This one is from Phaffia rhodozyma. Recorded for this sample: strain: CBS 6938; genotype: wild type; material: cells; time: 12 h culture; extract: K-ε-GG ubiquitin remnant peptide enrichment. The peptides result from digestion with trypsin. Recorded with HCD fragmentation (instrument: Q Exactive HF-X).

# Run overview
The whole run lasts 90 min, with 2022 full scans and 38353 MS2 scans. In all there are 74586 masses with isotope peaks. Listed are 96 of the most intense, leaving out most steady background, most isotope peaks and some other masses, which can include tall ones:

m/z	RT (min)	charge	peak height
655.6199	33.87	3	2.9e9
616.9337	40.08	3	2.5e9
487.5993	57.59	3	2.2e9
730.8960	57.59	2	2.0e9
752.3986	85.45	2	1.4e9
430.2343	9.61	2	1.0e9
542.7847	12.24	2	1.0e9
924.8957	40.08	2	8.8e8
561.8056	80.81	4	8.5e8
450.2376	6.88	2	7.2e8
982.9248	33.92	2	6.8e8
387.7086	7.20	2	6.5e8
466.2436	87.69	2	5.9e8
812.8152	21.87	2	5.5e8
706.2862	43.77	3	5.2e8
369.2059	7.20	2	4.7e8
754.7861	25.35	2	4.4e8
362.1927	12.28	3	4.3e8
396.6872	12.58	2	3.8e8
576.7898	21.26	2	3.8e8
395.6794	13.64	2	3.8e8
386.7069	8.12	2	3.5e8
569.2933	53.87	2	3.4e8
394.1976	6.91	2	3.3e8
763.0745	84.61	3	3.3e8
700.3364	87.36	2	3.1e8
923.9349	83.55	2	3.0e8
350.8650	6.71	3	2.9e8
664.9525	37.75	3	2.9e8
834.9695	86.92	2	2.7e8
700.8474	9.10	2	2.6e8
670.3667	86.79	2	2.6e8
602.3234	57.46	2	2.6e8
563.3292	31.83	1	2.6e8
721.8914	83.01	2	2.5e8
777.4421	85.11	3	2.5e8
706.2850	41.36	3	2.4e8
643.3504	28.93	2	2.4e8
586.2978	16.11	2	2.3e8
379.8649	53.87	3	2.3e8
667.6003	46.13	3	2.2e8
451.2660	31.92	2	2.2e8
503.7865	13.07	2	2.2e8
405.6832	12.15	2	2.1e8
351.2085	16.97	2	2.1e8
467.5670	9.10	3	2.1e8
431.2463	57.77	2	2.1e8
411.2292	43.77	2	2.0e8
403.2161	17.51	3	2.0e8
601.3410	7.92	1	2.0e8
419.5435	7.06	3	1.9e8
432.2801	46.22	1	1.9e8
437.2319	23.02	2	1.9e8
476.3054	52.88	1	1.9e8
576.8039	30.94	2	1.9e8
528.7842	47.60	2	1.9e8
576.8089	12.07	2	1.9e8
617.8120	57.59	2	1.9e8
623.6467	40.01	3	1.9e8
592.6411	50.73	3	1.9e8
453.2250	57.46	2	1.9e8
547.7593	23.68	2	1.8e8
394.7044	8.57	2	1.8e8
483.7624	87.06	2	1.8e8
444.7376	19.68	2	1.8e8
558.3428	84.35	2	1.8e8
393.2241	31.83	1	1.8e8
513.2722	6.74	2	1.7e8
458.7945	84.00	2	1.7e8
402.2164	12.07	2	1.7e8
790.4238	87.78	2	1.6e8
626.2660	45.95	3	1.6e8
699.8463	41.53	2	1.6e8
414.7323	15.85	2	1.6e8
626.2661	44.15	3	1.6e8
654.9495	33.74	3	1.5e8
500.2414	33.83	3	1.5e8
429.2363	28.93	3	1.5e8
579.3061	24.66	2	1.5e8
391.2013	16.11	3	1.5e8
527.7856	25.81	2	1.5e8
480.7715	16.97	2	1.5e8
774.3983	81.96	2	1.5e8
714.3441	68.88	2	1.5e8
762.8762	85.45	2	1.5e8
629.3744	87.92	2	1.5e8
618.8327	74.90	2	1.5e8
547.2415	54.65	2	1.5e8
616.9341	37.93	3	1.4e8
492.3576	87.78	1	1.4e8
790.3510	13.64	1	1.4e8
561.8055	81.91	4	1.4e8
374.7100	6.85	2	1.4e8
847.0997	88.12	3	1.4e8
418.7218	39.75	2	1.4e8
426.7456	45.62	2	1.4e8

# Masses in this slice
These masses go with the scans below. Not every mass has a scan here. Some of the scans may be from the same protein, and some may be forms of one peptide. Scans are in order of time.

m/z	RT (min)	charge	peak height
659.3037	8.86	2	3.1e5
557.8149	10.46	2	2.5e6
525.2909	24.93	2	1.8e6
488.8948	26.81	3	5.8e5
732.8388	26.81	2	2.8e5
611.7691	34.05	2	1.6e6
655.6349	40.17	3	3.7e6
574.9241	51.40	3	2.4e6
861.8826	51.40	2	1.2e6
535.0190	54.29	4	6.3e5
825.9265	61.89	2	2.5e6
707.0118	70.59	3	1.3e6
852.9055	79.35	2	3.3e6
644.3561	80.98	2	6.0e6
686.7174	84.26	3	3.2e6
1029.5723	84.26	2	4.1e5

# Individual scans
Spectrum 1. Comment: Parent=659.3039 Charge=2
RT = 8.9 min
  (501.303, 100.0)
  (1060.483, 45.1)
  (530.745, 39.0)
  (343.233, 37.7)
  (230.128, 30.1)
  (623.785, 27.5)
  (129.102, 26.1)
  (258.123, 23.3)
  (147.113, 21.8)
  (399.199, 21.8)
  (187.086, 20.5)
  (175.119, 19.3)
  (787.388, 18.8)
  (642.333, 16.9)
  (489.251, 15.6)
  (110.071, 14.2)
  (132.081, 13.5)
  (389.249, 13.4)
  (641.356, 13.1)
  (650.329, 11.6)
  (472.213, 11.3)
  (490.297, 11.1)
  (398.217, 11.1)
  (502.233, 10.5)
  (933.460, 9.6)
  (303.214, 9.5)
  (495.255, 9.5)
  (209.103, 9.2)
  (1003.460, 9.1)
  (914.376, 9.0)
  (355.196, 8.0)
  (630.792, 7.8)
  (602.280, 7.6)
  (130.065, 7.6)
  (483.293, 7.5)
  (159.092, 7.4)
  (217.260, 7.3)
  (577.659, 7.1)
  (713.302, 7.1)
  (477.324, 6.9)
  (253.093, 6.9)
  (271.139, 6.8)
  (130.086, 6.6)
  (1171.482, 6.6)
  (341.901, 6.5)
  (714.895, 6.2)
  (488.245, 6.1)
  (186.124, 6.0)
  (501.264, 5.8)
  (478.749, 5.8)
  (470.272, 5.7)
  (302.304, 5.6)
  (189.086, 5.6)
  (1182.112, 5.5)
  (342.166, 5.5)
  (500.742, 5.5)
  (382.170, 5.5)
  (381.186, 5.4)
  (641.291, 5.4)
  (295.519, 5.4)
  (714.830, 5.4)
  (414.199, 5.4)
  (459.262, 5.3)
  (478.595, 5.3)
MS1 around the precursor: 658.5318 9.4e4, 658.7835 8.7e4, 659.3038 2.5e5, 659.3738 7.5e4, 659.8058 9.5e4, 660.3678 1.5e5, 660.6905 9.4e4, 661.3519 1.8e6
Best match: AWGSEHC[Carbamidomethyl]TK[GG]K
Reliability: confident, 99%
Peak identities:
147.113: y1
389.249: y2
490.297: y3
650.329: y4
787.388: y5
1003.460: y7
502.233: y7²⁺
1060.483: y8
530.745: y8²⁺
623.785: y9²⁺
258.123: b2
1171.482: b9
129.102: y1-H2O
130.086: y1-NH3
230.128: a2
110.071: imm. H
159.092: imm. W

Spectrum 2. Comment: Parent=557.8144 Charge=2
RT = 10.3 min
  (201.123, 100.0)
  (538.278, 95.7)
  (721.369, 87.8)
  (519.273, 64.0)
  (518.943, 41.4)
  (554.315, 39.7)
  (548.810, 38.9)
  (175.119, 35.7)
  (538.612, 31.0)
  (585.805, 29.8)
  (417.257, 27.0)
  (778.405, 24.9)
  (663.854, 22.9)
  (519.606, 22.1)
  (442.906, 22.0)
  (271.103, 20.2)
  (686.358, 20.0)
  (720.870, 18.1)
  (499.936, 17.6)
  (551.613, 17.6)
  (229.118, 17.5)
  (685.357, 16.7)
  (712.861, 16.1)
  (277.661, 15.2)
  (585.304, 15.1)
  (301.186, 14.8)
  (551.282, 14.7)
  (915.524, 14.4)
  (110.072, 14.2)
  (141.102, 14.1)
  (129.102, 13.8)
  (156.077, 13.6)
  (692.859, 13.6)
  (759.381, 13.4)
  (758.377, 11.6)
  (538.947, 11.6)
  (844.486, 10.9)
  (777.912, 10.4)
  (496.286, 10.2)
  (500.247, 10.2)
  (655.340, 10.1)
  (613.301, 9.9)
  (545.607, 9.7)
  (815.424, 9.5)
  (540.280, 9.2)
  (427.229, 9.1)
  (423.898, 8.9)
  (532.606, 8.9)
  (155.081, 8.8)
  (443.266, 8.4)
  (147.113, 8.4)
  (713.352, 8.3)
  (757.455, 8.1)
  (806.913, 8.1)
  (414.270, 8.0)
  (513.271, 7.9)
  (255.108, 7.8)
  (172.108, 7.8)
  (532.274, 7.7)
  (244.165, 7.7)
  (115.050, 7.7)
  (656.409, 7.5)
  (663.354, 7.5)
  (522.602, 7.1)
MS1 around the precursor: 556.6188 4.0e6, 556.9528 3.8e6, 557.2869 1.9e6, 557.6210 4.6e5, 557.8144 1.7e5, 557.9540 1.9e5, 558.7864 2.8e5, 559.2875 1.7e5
Best match: QAASTK[GG]IGPK
Reliability: probable, 90%
Peak identities:
147.113: y1
244.165: y2
301.186: y3
414.270: y4
656.409: y5
757.455: y6
844.486: y7
915.524: y8
129.102: y1-H2O
427.229: b8-H2O²⁺
172.108: a2
548.810: precursor-H2O²⁺

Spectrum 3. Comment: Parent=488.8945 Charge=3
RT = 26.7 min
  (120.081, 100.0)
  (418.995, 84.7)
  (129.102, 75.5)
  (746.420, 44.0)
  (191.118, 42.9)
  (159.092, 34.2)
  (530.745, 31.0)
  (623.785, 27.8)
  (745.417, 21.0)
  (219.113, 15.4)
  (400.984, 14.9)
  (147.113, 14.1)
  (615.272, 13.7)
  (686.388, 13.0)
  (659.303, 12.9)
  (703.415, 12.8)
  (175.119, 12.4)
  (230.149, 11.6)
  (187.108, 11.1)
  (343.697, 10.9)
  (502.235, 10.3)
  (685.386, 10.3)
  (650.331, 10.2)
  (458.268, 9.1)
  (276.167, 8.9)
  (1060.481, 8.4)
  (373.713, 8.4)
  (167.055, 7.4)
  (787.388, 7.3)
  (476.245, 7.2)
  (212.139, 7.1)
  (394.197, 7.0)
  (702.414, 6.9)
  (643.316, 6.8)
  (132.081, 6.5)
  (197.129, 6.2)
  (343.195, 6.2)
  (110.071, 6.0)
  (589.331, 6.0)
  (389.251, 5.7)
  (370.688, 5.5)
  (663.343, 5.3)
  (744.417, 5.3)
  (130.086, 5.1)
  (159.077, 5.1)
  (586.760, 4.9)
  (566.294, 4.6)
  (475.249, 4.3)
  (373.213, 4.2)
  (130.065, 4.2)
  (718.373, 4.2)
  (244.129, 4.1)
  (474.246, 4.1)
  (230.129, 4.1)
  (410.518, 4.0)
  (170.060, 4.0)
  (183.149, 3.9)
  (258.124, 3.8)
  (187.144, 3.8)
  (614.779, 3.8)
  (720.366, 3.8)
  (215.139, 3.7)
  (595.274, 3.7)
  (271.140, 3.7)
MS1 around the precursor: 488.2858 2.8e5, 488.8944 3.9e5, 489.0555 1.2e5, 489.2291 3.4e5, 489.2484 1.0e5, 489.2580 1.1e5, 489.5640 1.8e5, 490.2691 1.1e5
Relative to scan 1, the neutral mass is about 147.07 Da heavier. The peaks in common include scan 1's y1, y2, y4, y5, y7²⁺, y8, y8²⁺ and y9²⁺.
Best match: FAWGSEHC[Carbamidomethyl]TK[GG]K
Reliability: confident, 99%
Peak identities:
147.113: y1
389.251: y2
650.331: y4
787.388: y5
394.197: y5²⁺
502.235: y7²⁺
1060.481: y8
530.745: y8²⁺
623.785: y9²⁺
659.303: y10²⁺
219.113: b2
129.102: y1-H2O
130.086: y1-NH3
614.779: y9-H2O²⁺
615.272: y9-NH3²⁺
191.118: a2
230.129: int(AW-CO)
258.124: int(AW)
110.071: imm. H
120.081: imm. F
159.092: imm. W

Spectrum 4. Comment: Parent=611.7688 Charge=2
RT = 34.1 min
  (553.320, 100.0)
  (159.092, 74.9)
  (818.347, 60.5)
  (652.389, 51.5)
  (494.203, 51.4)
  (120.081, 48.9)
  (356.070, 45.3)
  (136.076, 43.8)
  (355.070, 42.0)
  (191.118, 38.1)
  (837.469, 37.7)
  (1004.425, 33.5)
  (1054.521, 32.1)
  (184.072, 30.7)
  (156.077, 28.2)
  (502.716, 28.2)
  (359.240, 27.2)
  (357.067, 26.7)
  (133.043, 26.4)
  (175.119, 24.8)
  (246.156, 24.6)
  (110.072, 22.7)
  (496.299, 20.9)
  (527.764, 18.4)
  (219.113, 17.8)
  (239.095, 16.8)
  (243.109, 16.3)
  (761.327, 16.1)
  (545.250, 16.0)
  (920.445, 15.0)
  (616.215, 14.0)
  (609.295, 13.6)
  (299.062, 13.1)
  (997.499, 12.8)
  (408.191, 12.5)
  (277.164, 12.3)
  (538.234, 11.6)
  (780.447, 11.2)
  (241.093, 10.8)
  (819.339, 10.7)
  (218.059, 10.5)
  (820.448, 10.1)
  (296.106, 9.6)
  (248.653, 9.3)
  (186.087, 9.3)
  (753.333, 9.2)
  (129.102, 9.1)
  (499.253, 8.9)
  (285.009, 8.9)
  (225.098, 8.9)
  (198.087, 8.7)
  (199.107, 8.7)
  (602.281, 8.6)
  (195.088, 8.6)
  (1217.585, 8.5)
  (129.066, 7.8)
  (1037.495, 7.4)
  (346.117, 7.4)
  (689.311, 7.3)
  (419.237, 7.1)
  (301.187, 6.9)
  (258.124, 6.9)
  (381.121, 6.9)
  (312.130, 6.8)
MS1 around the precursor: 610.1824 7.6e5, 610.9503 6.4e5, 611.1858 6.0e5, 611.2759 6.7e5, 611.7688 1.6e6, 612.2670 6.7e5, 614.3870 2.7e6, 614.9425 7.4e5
Against scan 3, this peptide measures about 242.14 Da lighter. Shared peaks include scan 3's b2. Moved by the same mass, divided by the ion's charge: scan 3's y4 to 408.191 (y3 here), y5 to 545.250 (y4 here), y8 to 818.347 (y7 here), y9²⁺ to 502.716 (y8²⁺ here), y10²⁺ to 538.234 (y9²⁺ here).
Best match: FAWGSEHC[Carbamidomethyl]TK
Reliability: confident, 99%
Peak identities:
408.191: y3
545.250: y4
761.327: y6
818.347: y7
1004.425: y8
502.716: y8²⁺
538.234: y9²⁺
219.113: b2
129.102: y1-H2O
494.203: y8-NH3²⁺
191.118: a2
110.072: imm. H
120.081: imm. F
133.043: imm. C(cam)
159.092: imm. W

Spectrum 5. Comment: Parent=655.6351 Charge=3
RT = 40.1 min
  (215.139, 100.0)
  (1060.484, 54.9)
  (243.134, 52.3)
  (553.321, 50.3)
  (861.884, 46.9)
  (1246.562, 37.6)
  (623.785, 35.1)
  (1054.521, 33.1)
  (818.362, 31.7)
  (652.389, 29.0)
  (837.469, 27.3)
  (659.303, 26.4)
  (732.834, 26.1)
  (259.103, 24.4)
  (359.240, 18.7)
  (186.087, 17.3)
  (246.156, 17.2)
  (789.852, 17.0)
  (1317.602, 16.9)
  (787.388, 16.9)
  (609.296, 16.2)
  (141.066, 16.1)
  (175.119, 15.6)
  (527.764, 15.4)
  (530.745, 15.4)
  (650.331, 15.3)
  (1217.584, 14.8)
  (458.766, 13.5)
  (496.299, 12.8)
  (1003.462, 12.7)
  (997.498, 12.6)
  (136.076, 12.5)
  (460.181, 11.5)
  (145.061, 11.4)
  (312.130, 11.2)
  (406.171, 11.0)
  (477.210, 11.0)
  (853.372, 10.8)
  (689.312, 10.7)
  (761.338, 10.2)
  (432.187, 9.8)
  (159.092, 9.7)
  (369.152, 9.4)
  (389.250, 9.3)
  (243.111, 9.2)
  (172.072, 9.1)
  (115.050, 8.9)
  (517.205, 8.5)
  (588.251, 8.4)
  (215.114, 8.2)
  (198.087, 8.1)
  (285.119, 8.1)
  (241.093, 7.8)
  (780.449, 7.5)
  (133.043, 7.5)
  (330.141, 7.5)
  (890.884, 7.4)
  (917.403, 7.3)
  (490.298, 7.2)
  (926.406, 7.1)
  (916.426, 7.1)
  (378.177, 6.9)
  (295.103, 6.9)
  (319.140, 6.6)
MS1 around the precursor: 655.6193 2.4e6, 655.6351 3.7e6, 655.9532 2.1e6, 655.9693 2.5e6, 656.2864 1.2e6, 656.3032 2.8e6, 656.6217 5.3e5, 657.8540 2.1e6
Against scan 3, the neutral mass is about 500.22 Da heavier. The peaks in common include that scan's y2, y4, y5, y8, y8²⁺, y9²⁺ and y10²⁺.
Best match: LESGNFAWGSEHC[Carbamidomethyl]TK[GG]K
Reliability: possible, 60%
Next best: LESGNFAWGSEHC[Carbamidomethyl]TKK[GG] - possible, 40%
Localization is not certain.
Peak identities (best match):
389.250: y2
490.298: y3
650.331: y4
787.388: y5
916.426: y6
1003.462: y7
1060.484: y8
530.745: y8²⁺
1246.562: y9
623.785: y9²⁺
1317.602: y10
659.303: y10²⁺
732.834: y11²⁺
789.852: y12²⁺
818.362: y13²⁺
861.884: y14²⁺
926.406: y15²⁺
243.134: b2
853.372: y14-NH3²⁺
917.403: y15-H2O²⁺
215.139: a2
145.061: int(SG)
172.072: int(GN)
241.093: int(SGN-H2O)
259.103: int(SGN)
319.140: int(GNF)
406.171: int(SGNF)
460.181: int(WGSE)
133.043: imm. C(cam)
159.092: imm. W
Probable second peptide in the scan: GGAGSGGGSC[Carbamidomethyl]YGC[Carbamidomethyl]GQVGHLAR, charge 3, m/z 655.62; its peaks: b2 115.050, y1 175.119, b3 186.087, b4 243.111, y2 246.156, b5 330.141, y3 359.240, y4 496.299, y5 553.321, y6 652.389, y7 780.449, y8 837.469, y9 997.498, y10 1054.521, y11 1217.584

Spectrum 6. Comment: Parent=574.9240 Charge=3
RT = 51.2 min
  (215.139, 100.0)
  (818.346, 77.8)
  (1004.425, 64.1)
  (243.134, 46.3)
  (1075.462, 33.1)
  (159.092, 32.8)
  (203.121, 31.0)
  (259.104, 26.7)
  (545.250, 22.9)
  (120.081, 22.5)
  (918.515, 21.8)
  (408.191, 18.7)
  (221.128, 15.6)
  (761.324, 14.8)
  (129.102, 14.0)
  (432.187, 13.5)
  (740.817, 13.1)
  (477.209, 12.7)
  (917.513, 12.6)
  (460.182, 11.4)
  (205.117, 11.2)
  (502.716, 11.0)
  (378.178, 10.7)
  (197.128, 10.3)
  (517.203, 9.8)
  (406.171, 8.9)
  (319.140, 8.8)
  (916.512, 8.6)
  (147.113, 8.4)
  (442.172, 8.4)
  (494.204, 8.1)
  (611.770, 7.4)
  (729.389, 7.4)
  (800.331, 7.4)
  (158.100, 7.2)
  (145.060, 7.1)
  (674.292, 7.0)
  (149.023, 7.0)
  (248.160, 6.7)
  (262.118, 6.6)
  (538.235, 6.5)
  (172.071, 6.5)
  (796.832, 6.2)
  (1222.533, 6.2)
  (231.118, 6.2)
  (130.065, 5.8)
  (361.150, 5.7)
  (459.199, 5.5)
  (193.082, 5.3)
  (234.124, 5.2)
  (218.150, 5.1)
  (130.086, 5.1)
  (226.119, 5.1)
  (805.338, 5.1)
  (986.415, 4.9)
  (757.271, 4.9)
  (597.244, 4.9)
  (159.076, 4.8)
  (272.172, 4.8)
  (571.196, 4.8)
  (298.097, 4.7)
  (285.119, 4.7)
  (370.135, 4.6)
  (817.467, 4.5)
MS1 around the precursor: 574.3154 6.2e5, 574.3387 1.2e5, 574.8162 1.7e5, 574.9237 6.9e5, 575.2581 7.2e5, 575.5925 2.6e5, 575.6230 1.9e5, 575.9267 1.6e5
Relative to scan 4, this peptide measures about 500.23 Da heavier. Recurring here: that scan's y3, y4, y6, y7, y8, y8²⁺ and y9²⁺.
Best match: LESGNFAWGSEHC[Carbamidomethyl]TK
Reliability: confident, 99%
Peak identities:
147.113: y1
248.160: y2
408.191: y3
545.250: y4
674.292: y5
761.324: y6
818.346: y7
1004.425: y8
502.716: y8²⁺
1075.462: y9
538.235: y9²⁺
1222.533: y10
611.770: y10²⁺
740.817: y13²⁺
805.338: y14²⁺
243.134: b2
129.102: y1-H2O
130.086: y1-NH3
800.331: y7-H2O
986.415: y8-H2O
494.204: y8-NH3²⁺
796.832: y14-NH3²⁺
215.139: a2
145.060: int(SG)
172.071: int(GN)
234.124: int(NF-CO)
259.104: int(SGN)
262.118: int(NF)
298.097: int(HC[Carbamidomethyl])
319.140: int(GNF)
406.171: int(SGNF)
460.182: int(WGSE)
120.081: imm. F
159.092: imm. W

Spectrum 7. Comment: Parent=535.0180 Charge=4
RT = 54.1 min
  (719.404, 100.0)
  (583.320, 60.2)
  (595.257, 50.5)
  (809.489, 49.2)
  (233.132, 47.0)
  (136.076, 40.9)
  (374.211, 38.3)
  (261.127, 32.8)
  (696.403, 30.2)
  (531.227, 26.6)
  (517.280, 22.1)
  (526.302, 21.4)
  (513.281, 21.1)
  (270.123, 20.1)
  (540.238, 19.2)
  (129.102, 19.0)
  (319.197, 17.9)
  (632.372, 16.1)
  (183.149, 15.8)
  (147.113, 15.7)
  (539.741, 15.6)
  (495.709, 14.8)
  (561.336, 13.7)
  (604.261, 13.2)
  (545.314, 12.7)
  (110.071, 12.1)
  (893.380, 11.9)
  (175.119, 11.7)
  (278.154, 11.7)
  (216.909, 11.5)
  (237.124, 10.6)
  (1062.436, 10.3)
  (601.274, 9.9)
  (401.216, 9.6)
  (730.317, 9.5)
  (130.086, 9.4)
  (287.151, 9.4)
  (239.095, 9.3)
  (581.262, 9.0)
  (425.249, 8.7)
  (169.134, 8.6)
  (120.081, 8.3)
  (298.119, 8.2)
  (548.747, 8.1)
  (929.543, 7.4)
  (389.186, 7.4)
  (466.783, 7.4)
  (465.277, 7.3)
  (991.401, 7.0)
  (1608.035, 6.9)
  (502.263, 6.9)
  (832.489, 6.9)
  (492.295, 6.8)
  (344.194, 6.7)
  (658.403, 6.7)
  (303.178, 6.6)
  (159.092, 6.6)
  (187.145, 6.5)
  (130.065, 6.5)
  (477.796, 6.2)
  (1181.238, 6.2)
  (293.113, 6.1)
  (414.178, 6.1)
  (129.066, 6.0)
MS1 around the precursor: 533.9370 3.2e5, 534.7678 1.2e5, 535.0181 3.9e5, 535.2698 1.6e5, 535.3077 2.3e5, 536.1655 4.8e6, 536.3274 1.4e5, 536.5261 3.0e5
Best match: QWYETHYAQPLSAK[GG]TAK via the M+1 peak
Reliability: confident, 99%
Peak identities:
147.113: y1
319.197: y3
561.336: y4
632.372: y5
719.404: y6
832.489: y7
929.543: y8
465.277: y8²⁺
540.238: b8²⁺
604.261: b9²⁺
129.102: y1-H2O
130.086: y1-NH3
298.119: b2-NH3
414.178: b6-H2O²⁺
991.401: b7-NH3
495.709: b7-H2O²⁺
1062.436: b8-NH3
531.227: b8-H2O²⁺
595.257: b9-H2O²⁺
287.151: a2
401.216: int(SAK[GG])
502.263: int(SAK[GG]T)
110.071: imm. H
136.076: imm. Y
159.092: imm. W

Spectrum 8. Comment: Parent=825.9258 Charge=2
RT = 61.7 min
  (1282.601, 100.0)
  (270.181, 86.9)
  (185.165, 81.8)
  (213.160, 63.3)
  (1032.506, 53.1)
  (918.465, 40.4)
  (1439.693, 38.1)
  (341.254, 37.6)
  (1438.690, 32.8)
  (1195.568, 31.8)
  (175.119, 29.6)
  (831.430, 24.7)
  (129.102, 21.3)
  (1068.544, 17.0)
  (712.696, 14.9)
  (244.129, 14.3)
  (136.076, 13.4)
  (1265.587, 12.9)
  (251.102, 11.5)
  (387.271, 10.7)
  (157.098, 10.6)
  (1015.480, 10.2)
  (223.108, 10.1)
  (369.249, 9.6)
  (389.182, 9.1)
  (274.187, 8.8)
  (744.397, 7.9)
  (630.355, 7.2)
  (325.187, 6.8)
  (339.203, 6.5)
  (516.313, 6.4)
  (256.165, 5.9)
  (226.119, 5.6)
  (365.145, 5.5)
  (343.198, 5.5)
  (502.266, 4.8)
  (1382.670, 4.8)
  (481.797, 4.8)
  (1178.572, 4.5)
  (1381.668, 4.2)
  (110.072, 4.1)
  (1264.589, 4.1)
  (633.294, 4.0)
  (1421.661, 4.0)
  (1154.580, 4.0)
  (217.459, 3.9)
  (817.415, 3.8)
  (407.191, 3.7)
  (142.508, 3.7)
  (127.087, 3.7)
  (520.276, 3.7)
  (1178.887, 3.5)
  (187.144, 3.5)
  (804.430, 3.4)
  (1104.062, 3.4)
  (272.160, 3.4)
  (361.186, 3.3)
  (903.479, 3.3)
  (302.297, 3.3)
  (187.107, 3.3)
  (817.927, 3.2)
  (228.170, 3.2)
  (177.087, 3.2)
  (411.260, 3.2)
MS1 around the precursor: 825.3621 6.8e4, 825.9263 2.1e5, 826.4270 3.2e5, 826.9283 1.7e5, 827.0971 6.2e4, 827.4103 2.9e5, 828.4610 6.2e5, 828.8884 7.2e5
Best match: IVGVSYNSSNNELVR
Reliability: confident, 99%
Peak identities:
175.119: y1
274.187: y2
387.271: y3
516.313: y4
630.355: y5
744.397: y6
831.430: y7
918.465: y8
1032.506: y9
1195.568: y10
1282.601: y11
1381.668: y12
1438.690: y13
213.160: b2
270.181: b3
369.249: b4
1264.589: b12
1015.480: y9-NH3
633.294: y11-NH3²⁺
1421.661: y13-NH3
185.165: a2
341.254: a4
817.415: precursor-NH3²⁺
129.102: int(VG-CO)
157.098: int(VG)
187.107: int(VS)
223.108: int(SY-CO)
226.119: int(GVS-H2O)
244.129: int(GVS)
251.102: int(SY)
256.165: int(VGV)
343.198: int(VGVS)
365.145: int(SYN)
407.191: int(GVSY)
136.076: imm. Y
1382.670: y12 iso1
1439.693: y13 iso1

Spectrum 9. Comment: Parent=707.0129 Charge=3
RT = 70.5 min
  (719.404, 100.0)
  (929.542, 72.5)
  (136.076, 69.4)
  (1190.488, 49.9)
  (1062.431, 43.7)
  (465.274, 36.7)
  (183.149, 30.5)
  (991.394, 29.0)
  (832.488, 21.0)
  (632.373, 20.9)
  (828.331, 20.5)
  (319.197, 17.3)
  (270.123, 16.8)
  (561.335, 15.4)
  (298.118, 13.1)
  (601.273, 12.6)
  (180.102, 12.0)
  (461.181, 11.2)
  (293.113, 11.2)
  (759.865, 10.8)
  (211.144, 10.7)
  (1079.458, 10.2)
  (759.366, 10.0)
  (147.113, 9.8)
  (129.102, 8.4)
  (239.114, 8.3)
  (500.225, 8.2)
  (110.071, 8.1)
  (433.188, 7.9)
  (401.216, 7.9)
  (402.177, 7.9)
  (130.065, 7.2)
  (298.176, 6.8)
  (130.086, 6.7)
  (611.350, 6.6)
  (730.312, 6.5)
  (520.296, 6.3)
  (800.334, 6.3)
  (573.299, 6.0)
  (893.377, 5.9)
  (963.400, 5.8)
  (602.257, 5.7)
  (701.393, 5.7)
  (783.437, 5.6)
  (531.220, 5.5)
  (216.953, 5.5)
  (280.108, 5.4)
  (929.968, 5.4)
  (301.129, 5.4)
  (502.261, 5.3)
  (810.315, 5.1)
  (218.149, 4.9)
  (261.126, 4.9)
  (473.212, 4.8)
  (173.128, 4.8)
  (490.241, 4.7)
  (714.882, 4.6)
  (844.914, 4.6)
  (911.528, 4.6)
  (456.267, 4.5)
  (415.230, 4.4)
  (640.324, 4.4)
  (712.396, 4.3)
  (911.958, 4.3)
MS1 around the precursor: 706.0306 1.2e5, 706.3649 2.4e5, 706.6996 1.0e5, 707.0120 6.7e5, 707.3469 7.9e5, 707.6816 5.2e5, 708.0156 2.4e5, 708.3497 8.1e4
Best match: [Gln->pyro-Glu]-QWYETHYAQPLSAK[GG]TAK
Reliability: confident, 99%
Peak identities:
147.113: y1
218.149: y2
319.197: y3
561.335: y4
632.373: y5
719.404: y6
832.488: y7
929.542: y8
465.274: y8²⁺
714.882: y12²⁺
298.118: b2
461.181: b3
828.331: b6
991.394: b7
1062.431: b8
1190.488: b9
129.102: y1-H2O
130.086: y1-NH3
701.393: y6-H2O
911.528: y8-H2O
456.267: y8-H2O²⁺
520.296: y9-H2O²⁺
280.108: b2-H2O
810.315: b6-H2O
270.123: a2
433.188: a3
800.334: a6
963.400: a7
183.149: int(PL-CO)
211.144: int(PL)
239.114: int(TH)
293.113: int(YE)
298.176: int(PLS)
301.129: int(HY)
401.216: int(SAK[GG])
402.177: int(THY)
415.230: int(AK[GG]T)
473.212: int(THYA)
500.225: int(HYAQ)
502.261: int(SAK[GG]T)
531.220: int(YETH)
611.350: int(PLSAK[GG])
712.396: int(PLSAK[GG]T)
110.071: imm. H
136.076: imm. Y

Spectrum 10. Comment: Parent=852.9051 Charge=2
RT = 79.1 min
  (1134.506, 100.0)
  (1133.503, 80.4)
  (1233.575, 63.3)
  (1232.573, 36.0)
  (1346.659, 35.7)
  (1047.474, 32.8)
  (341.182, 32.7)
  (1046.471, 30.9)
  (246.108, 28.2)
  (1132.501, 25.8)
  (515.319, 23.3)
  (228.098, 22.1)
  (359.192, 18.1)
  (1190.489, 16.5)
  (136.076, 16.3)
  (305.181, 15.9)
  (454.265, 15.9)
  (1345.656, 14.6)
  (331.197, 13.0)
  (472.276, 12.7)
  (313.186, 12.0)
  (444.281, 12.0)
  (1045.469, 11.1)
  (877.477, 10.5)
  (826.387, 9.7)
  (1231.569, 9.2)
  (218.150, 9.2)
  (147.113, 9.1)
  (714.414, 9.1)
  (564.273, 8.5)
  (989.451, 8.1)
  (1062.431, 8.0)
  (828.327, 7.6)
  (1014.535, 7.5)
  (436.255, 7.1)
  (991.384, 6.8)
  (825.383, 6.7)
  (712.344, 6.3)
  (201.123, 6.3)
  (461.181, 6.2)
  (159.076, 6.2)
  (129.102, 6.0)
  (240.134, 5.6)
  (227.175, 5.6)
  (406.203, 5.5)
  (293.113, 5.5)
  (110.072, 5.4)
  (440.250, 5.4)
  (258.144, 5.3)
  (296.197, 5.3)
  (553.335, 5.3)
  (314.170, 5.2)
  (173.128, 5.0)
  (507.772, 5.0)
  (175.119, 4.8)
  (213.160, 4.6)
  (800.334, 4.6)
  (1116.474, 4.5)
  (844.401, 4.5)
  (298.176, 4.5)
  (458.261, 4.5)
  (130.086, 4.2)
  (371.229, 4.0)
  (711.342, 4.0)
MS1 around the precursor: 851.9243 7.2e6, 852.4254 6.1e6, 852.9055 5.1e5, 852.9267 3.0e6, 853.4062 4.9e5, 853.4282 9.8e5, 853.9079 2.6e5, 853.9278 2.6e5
Relative to scan 9, this peptide measures about 414.22 Da lighter. Shared peaks include scan 9's b3, b6, b8, b9, y1 and y2. Moved by the same mass, divided by the ion's charge: that scan's y6 to 305.181 (y3 here), y8 to 515.319 (y5 here), y12²⁺ to 507.772 (y9²⁺ here).
Best match: [Gln->pyro-Glu]-QWYETHYAQPLSAK
Reliability: confident, 99%
Peak identities:
147.113: y1
218.150: y2
305.181: y3
515.319: y5
714.414: y7
877.477: y8
1014.535: y9
507.772: y9²⁺
461.181: b3
828.327: b6
1062.431: b8
1190.489: b9
129.102: y1-H2O
130.086: y1-NH3
201.123: y2-NH3
800.334: a6
110.072: imm. H
136.076: imm. Y
Probable second peptide in the scan: TGSILVSGYNFGTGSSR, charge 2, m/z 851.92; its peaks: b2 159.076, y1 175.119, b3 246.108, b4 359.192, y4 406.203, b5 472.276, y6 564.273, y7 711.342, y8 825.383, y10 1045.469, y11 1132.501, y12 1231.569

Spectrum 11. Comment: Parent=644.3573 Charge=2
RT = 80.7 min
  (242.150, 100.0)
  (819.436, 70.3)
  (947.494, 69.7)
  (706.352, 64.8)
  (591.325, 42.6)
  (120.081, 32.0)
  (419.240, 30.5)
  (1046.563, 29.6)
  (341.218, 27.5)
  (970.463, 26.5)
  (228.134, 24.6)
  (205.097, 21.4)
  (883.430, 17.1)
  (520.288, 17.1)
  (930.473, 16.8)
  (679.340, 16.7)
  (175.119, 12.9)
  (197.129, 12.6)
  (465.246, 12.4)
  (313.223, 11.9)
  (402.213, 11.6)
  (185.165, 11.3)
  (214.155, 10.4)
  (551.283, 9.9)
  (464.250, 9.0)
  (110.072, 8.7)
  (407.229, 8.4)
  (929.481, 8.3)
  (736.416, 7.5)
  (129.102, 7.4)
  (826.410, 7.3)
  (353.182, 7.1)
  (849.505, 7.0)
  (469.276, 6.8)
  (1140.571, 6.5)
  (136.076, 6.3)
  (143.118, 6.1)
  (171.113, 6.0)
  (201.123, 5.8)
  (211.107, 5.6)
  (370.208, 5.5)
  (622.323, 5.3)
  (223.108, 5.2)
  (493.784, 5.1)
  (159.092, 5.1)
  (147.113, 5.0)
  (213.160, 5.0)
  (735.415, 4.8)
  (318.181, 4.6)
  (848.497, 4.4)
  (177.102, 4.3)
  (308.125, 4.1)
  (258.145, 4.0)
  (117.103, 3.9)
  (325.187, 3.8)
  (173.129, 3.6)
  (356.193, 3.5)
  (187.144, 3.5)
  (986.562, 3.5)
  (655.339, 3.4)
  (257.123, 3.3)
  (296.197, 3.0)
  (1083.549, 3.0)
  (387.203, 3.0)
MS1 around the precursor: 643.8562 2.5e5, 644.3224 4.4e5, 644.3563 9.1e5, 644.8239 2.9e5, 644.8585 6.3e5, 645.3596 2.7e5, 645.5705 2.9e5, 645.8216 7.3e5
Best match: GAIVQIDATPFR
Reliability: confident, 99%
Peak identities:
175.119: y1
419.240: y3
520.288: y4
591.325: y5
706.352: y6
819.436: y7
947.494: y8
1046.563: y9
242.150: b3
341.218: b4
469.276: b5
402.213: y3-NH3
929.481: y8-H2O
930.473: y8-NH3
465.246: y8-H2O²⁺
214.155: a3
313.223: a4
185.165: int(IV-CO)
213.160: int(IV)
228.134: int(VQ)
120.081: imm. F

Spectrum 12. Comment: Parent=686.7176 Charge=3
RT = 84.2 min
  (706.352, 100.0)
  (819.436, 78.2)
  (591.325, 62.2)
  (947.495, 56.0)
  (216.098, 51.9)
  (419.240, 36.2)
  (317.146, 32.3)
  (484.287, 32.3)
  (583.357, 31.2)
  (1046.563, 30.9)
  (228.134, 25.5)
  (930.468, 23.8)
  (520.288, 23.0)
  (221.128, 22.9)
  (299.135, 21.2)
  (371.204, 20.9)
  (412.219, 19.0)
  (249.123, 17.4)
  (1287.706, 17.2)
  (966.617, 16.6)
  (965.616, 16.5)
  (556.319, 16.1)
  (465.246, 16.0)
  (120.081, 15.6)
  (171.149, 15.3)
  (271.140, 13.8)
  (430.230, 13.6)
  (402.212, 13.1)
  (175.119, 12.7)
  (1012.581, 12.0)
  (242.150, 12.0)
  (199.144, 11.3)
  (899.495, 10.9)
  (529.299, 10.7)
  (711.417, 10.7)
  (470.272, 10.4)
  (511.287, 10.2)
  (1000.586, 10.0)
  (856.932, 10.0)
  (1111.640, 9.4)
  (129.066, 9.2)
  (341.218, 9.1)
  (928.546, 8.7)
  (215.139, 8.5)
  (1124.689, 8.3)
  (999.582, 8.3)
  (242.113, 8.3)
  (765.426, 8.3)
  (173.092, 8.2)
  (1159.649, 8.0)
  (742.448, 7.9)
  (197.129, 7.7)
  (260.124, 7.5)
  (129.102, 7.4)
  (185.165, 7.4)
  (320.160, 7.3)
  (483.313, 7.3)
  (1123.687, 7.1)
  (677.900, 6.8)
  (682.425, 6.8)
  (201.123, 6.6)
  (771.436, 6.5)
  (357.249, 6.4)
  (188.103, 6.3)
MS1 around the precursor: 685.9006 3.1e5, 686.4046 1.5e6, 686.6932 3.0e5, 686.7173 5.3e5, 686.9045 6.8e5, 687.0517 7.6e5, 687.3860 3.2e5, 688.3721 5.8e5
Relative to scan 11, the neutral mass is about 770.43 Da heavier. Recurring here: scan 11's y1, y3, y4, y5, y6, y7, y8 and y9. Moved by the same mass: scan 11's b3 to 1012.581 (b9 here), b4 to 1111.640 (b10 here).
Best match: TNTLVK[GG]GAIVQIDATPFR
Reliability: confident, 99%
Peak identities:
175.119: y1
419.240: y3
520.288: y4
591.325: y5
706.352: y6
819.436: y7
947.495: y8
1046.563: y9
1159.649: y10
1287.706: y12
765.426: y13²⁺
216.098: b2
317.146: b3
430.230: b4
529.299: b5
771.436: b6
899.495: b8
1012.581: b9
1111.640: b10
402.212: y3-NH3
930.468: y8-NH3
465.246: y8-H2O²⁺
299.135: b3-H2O
412.219: b4-H2O
511.287: b5-H2O
188.103: a2
129.066: int(GA)
173.092: int(AT)
197.129: int(TL-H2O)
215.139: int(TL)
228.134: int(VQ)
242.150: int(QI)
341.218: int(IVQ)
371.204: int(K[GG]GA)
470.272: int(VK[GG]GA)
484.287: int(K[GG]GAI)
120.081: imm. F

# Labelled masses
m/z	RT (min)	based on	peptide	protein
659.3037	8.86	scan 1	AWGSEHC[Carbamidomethyl]TK[GG]K	40S ribosomal protein S8 (A0A0F7SIM7)
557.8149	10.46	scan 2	QAASTK[GG]IGPK	40S ribosomal protein S8 (A0A0F7SIM7)
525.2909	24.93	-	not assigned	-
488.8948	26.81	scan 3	FAWGSEHC[Carbamidomethyl]TK[GG]K	40S ribosomal protein S8 (A0A0F7SIM7)
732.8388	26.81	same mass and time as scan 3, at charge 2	FAWGSEHC[Carbamidomethyl]TK[GG]K	40S ribosomal protein S8 (A0A0F7SIM7)
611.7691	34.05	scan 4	FAWGSEHC[Carbamidomethyl]TK	40S ribosomal protein S8 (A0A0F7SIM7)
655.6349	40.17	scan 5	LESGNFAWGSEHC[Carbamidomethyl]TK[GG]K (site uncertain)	40S ribosomal protein S8 (A0A0F7SIM7)
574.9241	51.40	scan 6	LESGNFAWGSEHC[Carbamidomethyl]TK	40S ribosomal protein S8 (A0A0F7SIM7)
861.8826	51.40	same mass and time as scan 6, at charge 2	LESGNFAWGSEHC[Carbamidomethyl]TK	40S ribosomal protein S8 (A0A0F7SIM7)
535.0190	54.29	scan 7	QWYETHYAQPLSAK[GG]TAK via the M+1 peak	40S ribosomal protein S8 (A0A0F7SIM7)
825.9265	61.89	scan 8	IVGVSYNSSNNELVR	40S ribosomal protein S8 (A0A0F7SIM7)
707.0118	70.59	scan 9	[Gln->pyro-Glu]-QWYETHYAQPLSAK[GG]TAK	40S ribosomal protein S8 (A0A0F7SIM7)
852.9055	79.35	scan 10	[Gln->pyro-Glu]-QWYETHYAQPLSAK	40S ribosomal protein S8 (A0A0F7SIM7)
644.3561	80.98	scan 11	GAIVQIDATPFR	40S ribosomal protein S8 (A0A0F7SIM7)
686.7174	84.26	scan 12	TNTLVK[GG]GAIVQIDATPFR	40S ribosomal protein S8 (A0A0F7SIM7)
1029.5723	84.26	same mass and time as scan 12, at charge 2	TNTLVK[GG]GAIVQIDATPFR	40S ribosomal protein S8 (A0A0F7SIM7)

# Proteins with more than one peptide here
- Scans 1, 2, 3, 4, 5, 6, 7, 8, 9, 10, 11 and 12: 11 peptides of 40S ribosomal protein S8 (A0A0F7SIM7, Phaffia rhodozyma). These scans cover residues 32-41, 60-75 and 78-127 of its 209 residues.